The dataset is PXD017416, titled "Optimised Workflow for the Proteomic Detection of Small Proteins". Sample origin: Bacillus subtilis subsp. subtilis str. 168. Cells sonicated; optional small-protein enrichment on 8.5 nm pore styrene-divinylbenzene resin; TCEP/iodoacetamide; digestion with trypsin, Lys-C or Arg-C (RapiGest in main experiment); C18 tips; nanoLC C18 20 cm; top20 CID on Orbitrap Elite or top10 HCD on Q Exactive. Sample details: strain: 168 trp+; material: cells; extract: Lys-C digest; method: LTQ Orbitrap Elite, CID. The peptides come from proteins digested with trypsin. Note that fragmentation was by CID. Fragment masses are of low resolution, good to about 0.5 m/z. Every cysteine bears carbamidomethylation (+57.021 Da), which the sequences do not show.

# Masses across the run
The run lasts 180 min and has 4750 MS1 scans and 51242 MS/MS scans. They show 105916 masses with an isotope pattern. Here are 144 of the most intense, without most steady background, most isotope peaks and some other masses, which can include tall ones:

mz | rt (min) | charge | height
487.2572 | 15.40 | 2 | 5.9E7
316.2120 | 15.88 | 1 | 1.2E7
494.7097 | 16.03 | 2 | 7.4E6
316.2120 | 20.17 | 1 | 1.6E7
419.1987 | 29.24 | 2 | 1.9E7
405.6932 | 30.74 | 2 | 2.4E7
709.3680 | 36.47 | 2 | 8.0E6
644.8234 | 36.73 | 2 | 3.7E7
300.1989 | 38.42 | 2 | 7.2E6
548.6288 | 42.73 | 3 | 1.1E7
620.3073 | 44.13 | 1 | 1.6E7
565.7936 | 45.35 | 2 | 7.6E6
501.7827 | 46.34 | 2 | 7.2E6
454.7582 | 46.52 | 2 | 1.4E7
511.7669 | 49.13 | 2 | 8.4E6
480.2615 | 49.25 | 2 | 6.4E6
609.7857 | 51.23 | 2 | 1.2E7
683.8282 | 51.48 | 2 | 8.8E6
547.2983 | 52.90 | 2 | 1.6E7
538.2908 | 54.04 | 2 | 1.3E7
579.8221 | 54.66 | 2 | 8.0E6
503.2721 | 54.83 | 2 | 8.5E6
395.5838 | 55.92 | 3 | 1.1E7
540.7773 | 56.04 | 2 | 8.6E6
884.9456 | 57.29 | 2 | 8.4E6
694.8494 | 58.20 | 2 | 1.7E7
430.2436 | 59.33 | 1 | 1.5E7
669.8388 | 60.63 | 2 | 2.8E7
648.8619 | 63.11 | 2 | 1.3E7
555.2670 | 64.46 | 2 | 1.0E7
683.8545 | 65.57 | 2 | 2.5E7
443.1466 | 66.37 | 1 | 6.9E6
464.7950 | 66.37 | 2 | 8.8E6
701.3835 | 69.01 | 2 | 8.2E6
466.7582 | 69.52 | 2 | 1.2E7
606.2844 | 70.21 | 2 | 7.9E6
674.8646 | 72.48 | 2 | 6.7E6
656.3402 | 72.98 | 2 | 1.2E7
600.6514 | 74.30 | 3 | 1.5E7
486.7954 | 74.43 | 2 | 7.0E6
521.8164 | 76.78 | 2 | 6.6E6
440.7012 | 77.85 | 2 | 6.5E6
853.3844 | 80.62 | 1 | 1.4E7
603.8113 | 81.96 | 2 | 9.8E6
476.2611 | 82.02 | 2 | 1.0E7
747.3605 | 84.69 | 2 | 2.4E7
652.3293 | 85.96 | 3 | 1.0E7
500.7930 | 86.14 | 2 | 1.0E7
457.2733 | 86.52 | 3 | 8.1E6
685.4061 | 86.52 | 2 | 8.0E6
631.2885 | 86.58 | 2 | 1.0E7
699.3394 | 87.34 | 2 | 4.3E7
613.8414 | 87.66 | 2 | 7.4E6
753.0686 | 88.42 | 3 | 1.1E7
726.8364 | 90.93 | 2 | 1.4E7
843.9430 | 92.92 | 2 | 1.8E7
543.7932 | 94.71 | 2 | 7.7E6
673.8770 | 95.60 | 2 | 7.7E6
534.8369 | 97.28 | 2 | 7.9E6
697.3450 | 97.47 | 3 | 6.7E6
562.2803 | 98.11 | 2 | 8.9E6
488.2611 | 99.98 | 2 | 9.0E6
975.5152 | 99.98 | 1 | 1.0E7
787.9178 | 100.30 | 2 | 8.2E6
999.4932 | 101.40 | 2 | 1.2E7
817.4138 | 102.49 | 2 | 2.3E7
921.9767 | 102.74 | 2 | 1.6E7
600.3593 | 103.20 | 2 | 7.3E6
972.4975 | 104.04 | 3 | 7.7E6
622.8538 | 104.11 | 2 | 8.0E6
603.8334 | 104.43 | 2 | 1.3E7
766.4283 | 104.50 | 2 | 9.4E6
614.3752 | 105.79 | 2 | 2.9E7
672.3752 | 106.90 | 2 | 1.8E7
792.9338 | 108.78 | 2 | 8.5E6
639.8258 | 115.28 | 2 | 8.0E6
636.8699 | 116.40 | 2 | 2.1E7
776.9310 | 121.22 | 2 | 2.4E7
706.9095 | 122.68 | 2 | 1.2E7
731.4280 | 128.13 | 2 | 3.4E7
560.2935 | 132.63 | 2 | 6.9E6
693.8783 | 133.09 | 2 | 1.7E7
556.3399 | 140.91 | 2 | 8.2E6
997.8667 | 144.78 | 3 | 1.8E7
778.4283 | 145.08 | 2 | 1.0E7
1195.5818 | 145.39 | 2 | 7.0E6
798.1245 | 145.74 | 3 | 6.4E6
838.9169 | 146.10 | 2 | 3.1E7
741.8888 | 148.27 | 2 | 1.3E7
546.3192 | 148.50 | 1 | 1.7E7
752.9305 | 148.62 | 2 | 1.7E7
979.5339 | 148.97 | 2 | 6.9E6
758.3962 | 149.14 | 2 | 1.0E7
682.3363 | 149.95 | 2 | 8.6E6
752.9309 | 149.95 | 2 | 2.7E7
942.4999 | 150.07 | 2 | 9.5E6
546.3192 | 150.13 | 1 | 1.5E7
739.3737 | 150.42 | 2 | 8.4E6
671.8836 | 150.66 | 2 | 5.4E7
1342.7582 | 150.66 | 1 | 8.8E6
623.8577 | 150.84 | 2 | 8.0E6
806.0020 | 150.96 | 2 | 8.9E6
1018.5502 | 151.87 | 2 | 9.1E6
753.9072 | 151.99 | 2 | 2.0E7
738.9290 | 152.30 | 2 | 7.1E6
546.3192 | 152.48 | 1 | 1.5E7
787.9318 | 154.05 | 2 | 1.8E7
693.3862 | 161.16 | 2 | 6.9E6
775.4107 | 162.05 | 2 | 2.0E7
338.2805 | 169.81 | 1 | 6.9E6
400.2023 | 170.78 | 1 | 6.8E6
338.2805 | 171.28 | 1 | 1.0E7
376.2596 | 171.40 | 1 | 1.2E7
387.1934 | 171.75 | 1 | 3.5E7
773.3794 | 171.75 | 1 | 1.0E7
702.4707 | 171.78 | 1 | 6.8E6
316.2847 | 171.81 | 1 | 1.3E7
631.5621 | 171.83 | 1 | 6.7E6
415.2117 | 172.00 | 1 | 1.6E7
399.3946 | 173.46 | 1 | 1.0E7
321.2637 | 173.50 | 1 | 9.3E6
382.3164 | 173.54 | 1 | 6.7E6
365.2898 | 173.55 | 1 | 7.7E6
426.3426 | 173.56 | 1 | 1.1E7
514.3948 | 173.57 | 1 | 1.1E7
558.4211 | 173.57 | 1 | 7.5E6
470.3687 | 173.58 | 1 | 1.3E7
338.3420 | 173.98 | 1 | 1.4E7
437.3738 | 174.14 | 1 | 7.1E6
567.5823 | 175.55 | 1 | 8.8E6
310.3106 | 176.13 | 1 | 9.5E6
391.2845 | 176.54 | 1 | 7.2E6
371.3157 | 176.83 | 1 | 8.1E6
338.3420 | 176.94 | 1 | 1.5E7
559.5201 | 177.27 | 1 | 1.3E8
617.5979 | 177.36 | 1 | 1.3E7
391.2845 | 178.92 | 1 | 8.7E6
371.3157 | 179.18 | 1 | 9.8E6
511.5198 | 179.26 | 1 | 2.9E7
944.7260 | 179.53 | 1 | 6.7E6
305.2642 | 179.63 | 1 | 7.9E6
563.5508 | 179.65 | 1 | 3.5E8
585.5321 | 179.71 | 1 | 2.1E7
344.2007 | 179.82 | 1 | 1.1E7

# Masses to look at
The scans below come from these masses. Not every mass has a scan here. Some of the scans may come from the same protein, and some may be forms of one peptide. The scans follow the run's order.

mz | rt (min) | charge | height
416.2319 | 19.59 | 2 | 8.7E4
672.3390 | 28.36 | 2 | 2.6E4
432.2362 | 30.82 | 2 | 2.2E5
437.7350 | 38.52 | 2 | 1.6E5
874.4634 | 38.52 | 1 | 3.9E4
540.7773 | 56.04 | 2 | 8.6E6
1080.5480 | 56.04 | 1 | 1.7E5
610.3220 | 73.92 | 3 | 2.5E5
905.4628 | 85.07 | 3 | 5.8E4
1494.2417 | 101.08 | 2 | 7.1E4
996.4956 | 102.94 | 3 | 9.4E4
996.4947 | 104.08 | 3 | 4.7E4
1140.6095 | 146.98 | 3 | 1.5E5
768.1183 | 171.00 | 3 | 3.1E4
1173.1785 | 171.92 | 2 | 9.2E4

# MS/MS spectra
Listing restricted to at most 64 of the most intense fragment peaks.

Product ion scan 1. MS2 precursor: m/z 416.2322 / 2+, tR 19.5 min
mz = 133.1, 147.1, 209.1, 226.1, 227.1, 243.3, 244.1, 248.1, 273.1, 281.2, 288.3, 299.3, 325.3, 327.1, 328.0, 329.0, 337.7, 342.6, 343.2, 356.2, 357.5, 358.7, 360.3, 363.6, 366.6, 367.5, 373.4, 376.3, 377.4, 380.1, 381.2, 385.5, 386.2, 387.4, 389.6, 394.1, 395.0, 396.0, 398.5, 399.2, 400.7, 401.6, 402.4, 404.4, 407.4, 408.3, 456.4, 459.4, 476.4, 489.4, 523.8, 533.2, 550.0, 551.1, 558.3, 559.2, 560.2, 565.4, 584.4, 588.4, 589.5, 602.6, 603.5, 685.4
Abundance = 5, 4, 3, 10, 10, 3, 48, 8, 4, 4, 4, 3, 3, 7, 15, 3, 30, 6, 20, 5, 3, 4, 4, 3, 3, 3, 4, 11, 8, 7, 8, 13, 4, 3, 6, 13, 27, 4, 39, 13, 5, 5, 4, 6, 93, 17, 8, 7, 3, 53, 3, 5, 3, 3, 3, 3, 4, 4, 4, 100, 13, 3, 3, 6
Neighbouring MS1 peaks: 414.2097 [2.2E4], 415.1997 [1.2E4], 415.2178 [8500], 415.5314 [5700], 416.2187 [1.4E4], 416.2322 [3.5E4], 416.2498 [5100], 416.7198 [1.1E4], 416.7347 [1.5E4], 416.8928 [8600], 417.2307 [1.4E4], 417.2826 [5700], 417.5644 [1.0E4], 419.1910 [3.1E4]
Putative peptide: DQVLQTK [99%]
Marked peaks:
147.1,y1+
226.1,b2-H2O+
227.1,b2-NH3+
244.1,b2+
248.1,y2+
325.3,b3-H2O+
343.2,b3+
376.3,y3+
407.4,precursor-H2O++
489.4,y4+
584.4,b5+
588.4,y5+
589.5,y5+ isotope
685.4,b6+

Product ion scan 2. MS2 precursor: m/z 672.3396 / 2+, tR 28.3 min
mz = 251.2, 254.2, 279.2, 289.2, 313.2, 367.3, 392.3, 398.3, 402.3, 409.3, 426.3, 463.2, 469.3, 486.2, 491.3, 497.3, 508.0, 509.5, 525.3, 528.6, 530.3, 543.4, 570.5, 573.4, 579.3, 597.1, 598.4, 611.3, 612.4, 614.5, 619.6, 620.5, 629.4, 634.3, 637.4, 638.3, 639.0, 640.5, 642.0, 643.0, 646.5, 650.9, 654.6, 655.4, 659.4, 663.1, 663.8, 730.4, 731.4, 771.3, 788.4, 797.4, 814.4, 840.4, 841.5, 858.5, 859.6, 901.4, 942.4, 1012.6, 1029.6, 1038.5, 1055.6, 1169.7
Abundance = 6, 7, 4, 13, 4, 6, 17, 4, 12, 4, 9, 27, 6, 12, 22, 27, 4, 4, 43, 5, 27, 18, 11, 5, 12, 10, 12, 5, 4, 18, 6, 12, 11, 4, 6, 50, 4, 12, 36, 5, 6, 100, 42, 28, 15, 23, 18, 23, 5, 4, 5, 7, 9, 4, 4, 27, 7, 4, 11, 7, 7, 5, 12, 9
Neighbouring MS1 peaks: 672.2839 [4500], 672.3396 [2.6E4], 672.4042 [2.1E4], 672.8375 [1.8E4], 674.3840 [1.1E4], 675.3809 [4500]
Putative peptide: DAQK(carb)QAEQLNR [90%]
Marked peaks:
289.2,y2+
402.3,y3+
469.3,b4-NH3+
486.2,b4+
530.3,y4+
579.3,y9++
659.4,y5+
730.4,y6+
731.4,y6+ isotope
797.4,b7-NH3+
814.4,b7+
840.4,y7-H2O+
841.5,y7-NH3+
858.5,y7+
859.6,y7+ isotope
942.4,b8+
1012.6,y8-NH3+
1029.6,y8+
1038.5,b9-NH3+
1055.6,b9+
1169.7,b10+

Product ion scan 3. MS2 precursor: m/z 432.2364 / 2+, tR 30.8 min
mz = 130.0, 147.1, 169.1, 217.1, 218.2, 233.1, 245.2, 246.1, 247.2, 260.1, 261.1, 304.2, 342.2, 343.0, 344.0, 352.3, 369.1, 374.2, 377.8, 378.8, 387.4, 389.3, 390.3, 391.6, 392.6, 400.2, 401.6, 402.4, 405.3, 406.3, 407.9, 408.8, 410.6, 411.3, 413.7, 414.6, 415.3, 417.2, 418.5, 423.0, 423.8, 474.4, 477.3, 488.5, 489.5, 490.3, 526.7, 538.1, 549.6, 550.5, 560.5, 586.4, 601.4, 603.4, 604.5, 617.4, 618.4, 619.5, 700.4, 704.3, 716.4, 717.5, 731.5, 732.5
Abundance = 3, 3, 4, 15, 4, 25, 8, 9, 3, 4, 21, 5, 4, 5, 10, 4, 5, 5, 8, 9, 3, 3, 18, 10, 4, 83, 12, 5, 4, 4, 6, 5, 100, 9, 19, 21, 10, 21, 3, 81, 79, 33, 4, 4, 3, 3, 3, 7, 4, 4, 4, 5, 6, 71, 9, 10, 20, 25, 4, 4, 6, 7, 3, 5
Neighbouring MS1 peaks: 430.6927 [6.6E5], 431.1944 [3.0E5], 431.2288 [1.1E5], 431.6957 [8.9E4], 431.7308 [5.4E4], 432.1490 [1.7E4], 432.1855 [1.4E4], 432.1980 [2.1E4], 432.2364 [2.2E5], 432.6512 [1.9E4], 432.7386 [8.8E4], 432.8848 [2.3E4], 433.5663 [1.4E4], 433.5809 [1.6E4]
Putative peptide: M(ox)LEGK(carb)VK [85%]
Marked peaks:
147.1,y1+
233.1,a2+
246.1,y2+
261.1,b2+
390.3,b3+
417.2,y3+
423.0,precursor-H2O++
474.4,y4+
586.4,y5-NH3+
601.4,b5-NH3+
603.4,y5+
604.5,y5+ isotope
618.4,b5+
700.4,b6-NH3+
716.4,y6+
717.5,b6+

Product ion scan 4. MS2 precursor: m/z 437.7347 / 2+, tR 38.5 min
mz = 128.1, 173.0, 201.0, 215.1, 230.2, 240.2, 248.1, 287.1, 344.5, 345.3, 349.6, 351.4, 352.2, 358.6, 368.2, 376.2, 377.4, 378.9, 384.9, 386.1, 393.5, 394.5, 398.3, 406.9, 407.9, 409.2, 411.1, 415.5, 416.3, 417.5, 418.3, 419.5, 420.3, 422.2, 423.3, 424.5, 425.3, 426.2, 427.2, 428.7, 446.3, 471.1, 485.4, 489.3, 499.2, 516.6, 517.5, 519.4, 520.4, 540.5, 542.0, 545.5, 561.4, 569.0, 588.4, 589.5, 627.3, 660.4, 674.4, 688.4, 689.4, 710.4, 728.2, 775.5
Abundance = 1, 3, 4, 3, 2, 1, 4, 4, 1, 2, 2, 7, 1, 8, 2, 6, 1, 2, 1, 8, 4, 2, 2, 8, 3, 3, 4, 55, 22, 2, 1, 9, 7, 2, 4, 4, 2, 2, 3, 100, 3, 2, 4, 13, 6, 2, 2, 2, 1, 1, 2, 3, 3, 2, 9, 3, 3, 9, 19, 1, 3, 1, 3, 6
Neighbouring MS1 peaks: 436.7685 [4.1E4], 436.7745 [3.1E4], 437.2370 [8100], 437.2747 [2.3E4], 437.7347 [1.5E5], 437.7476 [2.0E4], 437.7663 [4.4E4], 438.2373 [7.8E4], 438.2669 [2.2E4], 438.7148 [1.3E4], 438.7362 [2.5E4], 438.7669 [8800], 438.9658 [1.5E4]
Against scan 1, the neutral mass is about 43.00 Da heavier. Recurring here: scan 1's y2+, y3+, y4+ and y5+. Moved by the same mass: scan 1's b2+ to 287.1, b3+ to 386.1, b5+ to 627.3.
Putative peptide: (carb)-DQVLQTK [85%]
Marked peaks:
230.2,y2-H2O+
248.1,y2+
287.1,b2+
368.2,b3-H2O+
376.2,y3+
377.4,y3+ isotope
386.1,b3+
428.7,precursor-H2O++
489.3,y4+
499.2,b4+
588.4,y5+
589.5,y5+ isotope
627.3,b5+

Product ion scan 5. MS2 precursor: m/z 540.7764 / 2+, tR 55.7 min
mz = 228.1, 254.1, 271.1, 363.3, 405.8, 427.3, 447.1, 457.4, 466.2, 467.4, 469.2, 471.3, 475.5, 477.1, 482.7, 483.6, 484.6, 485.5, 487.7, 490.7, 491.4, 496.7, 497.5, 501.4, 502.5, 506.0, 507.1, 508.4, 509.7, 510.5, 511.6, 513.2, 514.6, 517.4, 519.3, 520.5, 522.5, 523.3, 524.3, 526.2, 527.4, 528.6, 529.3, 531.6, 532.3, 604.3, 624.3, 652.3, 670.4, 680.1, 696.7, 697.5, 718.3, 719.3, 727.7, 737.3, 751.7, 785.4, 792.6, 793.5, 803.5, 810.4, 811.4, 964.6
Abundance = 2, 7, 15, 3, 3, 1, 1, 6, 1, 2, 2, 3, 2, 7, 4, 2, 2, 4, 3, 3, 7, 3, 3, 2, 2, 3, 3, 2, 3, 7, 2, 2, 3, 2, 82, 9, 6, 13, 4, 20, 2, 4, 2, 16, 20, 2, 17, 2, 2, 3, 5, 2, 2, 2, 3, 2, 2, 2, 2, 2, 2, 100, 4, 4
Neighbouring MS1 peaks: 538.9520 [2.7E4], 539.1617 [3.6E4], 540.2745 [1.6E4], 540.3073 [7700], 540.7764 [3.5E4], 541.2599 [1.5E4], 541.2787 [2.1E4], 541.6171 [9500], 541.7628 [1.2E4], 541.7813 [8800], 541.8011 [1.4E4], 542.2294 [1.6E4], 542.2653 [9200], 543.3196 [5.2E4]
Putative peptide: VK(carb)WFNSEK [85%]
Marked peaks:
254.1,b2-NH3+
271.1,b2+
363.3,y3+
405.8,y6++
457.4,b3+
531.6,precursor-H2O++
624.3,y5+
810.4,y6+
811.4,y6+ isotope

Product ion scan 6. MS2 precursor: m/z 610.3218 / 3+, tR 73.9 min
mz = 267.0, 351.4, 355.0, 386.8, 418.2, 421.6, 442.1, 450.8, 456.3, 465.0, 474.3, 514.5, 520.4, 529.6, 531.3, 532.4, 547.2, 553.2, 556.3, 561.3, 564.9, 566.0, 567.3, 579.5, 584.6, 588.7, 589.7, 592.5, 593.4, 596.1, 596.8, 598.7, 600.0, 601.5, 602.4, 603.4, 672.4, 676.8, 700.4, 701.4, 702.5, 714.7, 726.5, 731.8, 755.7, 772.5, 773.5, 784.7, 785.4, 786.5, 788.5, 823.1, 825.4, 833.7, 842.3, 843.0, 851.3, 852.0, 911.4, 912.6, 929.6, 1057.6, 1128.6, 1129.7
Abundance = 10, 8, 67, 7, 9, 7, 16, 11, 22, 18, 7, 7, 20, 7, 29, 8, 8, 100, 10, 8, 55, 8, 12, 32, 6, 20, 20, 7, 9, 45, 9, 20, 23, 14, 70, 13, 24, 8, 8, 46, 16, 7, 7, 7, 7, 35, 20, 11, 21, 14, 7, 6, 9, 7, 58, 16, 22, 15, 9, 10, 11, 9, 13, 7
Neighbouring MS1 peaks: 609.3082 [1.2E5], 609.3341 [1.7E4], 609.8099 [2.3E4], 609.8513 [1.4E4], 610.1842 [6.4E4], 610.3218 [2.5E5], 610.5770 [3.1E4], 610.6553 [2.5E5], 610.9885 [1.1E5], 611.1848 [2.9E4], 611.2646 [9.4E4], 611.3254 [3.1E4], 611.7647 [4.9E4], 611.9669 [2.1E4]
Putative peptide: (carb)-ELRDDLGSQAVALRDK [75%]
Marked peaks:
351.4,y6++
418.2,y3+
450.8,y8++
456.3,b8-H2O++
520.4,b9-H2O++
529.6,b9++
531.3,y4+
532.4,y4+ isotope
553.2,y15+++
564.9,b10++
579.5,y11++
602.4,y5+
603.4,y5+ isotope
672.4,b5+
701.4,y6+
702.5,y6+ isotope
772.5,y7+
773.5,y7+ isotope
784.7,b14++
785.4,b6+
786.5,b6+ isotope
825.4,b7-NH3+
842.3,b15++ or b7+
911.4,b8-H2O+
1057.6,b9+
1128.6,b10+
1129.7,b10+ isotope

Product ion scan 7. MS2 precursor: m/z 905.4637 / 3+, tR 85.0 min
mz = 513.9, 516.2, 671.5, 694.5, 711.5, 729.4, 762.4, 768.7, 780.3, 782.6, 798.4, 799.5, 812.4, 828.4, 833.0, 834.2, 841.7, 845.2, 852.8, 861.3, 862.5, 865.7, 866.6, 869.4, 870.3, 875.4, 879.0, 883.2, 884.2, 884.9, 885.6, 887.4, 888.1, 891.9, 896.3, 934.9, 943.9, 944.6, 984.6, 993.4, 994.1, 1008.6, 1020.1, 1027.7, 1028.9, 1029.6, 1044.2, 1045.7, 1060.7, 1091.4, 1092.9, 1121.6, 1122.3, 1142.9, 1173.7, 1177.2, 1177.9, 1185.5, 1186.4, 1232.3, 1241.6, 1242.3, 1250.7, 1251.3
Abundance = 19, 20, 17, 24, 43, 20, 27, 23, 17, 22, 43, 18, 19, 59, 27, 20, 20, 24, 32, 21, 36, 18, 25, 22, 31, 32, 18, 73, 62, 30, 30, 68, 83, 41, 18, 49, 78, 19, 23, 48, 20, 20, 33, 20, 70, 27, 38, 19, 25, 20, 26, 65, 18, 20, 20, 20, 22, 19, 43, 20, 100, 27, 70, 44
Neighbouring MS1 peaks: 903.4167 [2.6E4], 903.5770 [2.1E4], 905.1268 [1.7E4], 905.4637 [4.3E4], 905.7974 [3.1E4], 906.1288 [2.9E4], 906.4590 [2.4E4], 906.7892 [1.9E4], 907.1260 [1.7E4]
Putative peptide: TLEEGQAVSFEIVEGNRGPQAANVAK [90%]
Marked peaks:
729.4,b7+
762.4,y15++
798.4,y8+
799.5,y8+ isotope
828.4,b8+
852.8,b16++
943.9,y18++
993.4,y19++ or y10-H2O+
1028.9,y20++
1092.9,y21++
1121.6,y22++
1142.9,b22++
1186.4,y23++
1250.7,y24++

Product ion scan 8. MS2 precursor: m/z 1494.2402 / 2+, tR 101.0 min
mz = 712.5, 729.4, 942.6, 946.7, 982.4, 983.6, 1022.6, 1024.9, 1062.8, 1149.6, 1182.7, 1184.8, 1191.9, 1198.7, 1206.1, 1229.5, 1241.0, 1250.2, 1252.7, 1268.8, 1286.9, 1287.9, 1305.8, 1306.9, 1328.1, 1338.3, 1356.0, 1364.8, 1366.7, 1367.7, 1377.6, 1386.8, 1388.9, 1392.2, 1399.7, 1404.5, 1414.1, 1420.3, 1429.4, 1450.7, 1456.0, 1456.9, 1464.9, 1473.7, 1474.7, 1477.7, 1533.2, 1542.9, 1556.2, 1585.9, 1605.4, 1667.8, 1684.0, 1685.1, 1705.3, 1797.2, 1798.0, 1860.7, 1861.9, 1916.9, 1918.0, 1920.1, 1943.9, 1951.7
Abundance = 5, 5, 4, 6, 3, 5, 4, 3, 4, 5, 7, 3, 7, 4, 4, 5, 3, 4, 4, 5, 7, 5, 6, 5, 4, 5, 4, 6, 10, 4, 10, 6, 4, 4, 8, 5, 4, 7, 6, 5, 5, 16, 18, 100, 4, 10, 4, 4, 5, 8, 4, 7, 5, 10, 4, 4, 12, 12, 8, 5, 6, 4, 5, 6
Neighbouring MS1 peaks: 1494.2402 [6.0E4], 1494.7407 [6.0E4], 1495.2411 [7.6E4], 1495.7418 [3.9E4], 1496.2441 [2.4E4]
Putative peptide: unassigned

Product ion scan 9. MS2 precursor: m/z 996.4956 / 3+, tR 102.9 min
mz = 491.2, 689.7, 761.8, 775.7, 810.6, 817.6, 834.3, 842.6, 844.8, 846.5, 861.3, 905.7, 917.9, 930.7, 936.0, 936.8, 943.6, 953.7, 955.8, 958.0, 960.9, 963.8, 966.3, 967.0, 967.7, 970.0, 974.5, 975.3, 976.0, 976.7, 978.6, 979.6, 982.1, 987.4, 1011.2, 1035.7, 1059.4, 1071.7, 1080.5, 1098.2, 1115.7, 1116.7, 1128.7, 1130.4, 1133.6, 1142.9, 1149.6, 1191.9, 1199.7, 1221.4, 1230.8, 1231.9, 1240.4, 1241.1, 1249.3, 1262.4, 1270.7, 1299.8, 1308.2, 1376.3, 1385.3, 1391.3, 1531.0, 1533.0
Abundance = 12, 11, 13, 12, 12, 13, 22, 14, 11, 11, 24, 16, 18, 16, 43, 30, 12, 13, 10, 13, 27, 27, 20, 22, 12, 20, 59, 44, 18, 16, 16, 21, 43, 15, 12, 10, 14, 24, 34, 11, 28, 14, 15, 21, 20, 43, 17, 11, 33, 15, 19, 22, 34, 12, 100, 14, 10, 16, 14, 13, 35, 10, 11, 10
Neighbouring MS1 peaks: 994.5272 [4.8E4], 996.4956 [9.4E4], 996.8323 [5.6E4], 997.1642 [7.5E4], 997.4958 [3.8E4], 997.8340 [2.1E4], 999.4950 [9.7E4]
Putative peptide: TLEEGQAVSFEIVEGNRGPQAANVTK(carb)EA [85%]
Marked peaks:
491.2,y4+
842.6,y16++
846.5,y8+
930.7,b17++
963.8,y18++
967.0,b27+++
974.5,y9+
975.3,y9+ isotope
1071.7,y10+ or b20++
1080.5,y20++
1098.2,b21-H2O++
1128.7,y11+
1130.4,y21++
1133.6,b22-H2O++
1142.9,b22++
1199.7,b23++
1240.4,b24-H2O++
1249.3,b24++
1299.8,b25++
1376.3,b26-H2O++
1385.3,b26++

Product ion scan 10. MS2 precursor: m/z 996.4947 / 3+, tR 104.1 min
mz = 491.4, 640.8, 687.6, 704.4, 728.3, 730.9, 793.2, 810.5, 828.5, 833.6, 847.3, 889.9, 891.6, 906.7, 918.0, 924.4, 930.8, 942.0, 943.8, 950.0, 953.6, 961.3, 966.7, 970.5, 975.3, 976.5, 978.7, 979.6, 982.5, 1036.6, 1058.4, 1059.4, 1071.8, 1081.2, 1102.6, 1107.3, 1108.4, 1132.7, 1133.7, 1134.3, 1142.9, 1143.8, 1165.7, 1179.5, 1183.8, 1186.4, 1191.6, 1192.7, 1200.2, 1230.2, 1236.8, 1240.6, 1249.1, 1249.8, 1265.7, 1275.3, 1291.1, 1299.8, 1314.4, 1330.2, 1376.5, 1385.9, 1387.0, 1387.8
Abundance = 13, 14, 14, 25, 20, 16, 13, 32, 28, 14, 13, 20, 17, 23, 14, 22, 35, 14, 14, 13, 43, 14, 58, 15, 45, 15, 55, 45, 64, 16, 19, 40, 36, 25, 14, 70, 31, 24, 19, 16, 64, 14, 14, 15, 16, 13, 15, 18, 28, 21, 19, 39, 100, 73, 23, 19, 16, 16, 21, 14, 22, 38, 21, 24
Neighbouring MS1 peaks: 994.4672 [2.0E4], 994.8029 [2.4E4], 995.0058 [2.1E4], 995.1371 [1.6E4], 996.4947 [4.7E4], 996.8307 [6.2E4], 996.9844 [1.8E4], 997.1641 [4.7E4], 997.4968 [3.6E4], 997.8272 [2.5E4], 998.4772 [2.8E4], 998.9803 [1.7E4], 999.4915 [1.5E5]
Putative peptide: TLEEGQAVSFEIVEGNRGPQAANVTK(carb)EA [35%]
Marked peaks:
491.4,y4+
704.4,y6+
728.3,y14++
793.2,y15++
810.5,b8-H2O+
828.5,b8+
930.8,b17++
1071.8,b20++ or y10+
1107.3,b21++
1142.9,b22++
1165.7,y22++
1191.6,b11+
1249.1,b24++
1299.8,b25++
1376.5,b26-H2O++

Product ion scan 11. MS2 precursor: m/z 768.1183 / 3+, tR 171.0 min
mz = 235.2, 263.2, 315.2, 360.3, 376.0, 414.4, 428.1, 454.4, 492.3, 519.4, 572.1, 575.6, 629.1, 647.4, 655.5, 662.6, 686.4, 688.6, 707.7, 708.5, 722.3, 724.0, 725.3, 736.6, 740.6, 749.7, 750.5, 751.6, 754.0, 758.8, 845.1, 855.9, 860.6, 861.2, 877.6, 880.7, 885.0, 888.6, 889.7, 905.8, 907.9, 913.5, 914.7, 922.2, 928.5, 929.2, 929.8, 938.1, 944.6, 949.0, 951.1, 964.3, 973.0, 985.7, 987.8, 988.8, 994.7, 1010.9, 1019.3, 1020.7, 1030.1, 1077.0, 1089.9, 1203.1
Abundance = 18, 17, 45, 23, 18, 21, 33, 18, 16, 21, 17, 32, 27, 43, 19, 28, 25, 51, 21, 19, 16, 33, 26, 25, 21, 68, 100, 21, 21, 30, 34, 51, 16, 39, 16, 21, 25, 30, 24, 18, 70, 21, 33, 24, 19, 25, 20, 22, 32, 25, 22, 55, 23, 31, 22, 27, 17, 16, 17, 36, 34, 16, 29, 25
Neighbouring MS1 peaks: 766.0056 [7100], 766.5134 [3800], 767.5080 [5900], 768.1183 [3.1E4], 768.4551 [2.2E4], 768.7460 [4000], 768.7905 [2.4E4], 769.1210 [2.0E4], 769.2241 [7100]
Putative peptide: DFLIGTLIGGIIGATTALFLAPK [99%]
Marked peaks:
235.2,a2+
263.2,b2+
315.2,y3+
428.1,y4+
575.6,y5+
647.4,b6+
662.6,b14-H2O++
688.6,y6+
722.3,b15++
855.9,b18-H2O++
860.6,y8+
907.9,y19++
929.2,b19-H2O++
938.1,b19++
964.3,y20++
985.7,b20-H2O++
987.8,b10+
994.7,b20++
1020.7,y21++
1030.1,b21++
1089.9,y11+

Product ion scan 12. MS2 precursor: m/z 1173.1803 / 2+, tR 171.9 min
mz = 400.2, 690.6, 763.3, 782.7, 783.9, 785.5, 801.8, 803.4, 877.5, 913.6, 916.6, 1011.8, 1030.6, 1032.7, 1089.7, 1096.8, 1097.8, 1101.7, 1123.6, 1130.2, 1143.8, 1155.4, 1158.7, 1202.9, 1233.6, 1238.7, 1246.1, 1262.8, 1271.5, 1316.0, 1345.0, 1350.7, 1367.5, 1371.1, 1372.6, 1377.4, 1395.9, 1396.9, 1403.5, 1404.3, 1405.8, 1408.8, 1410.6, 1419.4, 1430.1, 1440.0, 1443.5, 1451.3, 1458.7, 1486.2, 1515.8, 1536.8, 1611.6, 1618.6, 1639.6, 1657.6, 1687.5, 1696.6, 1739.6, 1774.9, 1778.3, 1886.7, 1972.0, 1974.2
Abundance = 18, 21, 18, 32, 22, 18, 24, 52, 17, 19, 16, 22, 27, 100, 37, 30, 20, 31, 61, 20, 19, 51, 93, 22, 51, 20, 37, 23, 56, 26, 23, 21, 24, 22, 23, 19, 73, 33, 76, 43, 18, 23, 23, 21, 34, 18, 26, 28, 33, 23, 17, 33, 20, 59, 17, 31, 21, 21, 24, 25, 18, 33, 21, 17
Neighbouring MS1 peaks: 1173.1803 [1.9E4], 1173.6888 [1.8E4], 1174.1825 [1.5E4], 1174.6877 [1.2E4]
Putative peptide: (carb)-DFLIGTLIGGIIGATTALFLAPK [40%]
Marked peaks:
690.6,b6+
785.5,b7-H2O+
803.4,b7+
916.6,b8+
1011.8,y21-H2O++
1030.6,b10+
1032.7,y10+
1089.7,y11+
1143.8,b11+
1202.9,y12+
1238.7,b12-H2O+
1316.0,y13+
1430.1,y15+

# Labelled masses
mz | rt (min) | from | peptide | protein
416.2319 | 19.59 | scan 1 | DQVLQTK | ytxH
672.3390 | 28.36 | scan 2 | DAQK(carb)QAEQLNR | ytxH
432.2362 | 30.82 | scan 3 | M(ox)LEGK(carb)VK | cspB
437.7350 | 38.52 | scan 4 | (carb)-DQVLQTK | ytxH
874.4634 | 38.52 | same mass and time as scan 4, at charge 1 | (carb)-DQVLQTK | ytxH
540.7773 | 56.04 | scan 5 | VK(carb)WFNSEK | cspB
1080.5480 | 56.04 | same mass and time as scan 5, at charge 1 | VK(carb)WFNSEK | cspB
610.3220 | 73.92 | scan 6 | (carb)-ELRDDLGSQAVALRDK (uncertain) | ytxH, if the peptide is right
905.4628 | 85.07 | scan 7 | TLEEGQAVSFEIVEGNRGPQAANVAK | a variant or close relative of cspB
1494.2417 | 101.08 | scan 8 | unlabelled | -
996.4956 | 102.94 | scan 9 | TLEEGQAVSFEIVEGNRGPQAANVTK(carb)EA | cspB
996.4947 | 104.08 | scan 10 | TLEEGQAVSFEIVEGNRGPQAANVTK(carb)EA (only a guess) | cspB, if the peptide is right
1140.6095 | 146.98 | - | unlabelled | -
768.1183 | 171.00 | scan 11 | DFLIGTLIGGIIGATTALFLAPK | ytxH
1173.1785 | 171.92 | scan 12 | (carb)-DFLIGTLIGGIIGATTALFLAPK (only a guess) | ytxH, if the peptide is right

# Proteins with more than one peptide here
- Scans 1, 2, 4 and 11: 3 peptides of Uncharacterized protein YtxH (ytxH, P40780). These scans cover residues 10-32, 126-132 and 141-151 of its 151 residues. Scans 6 and 12 may belong here too.
- Scans 3, 5, 7 and 9: 4 peptides of Cold shock protein CspB (cspB, P32081) or of its close relatives. Scan 10 may belong here too.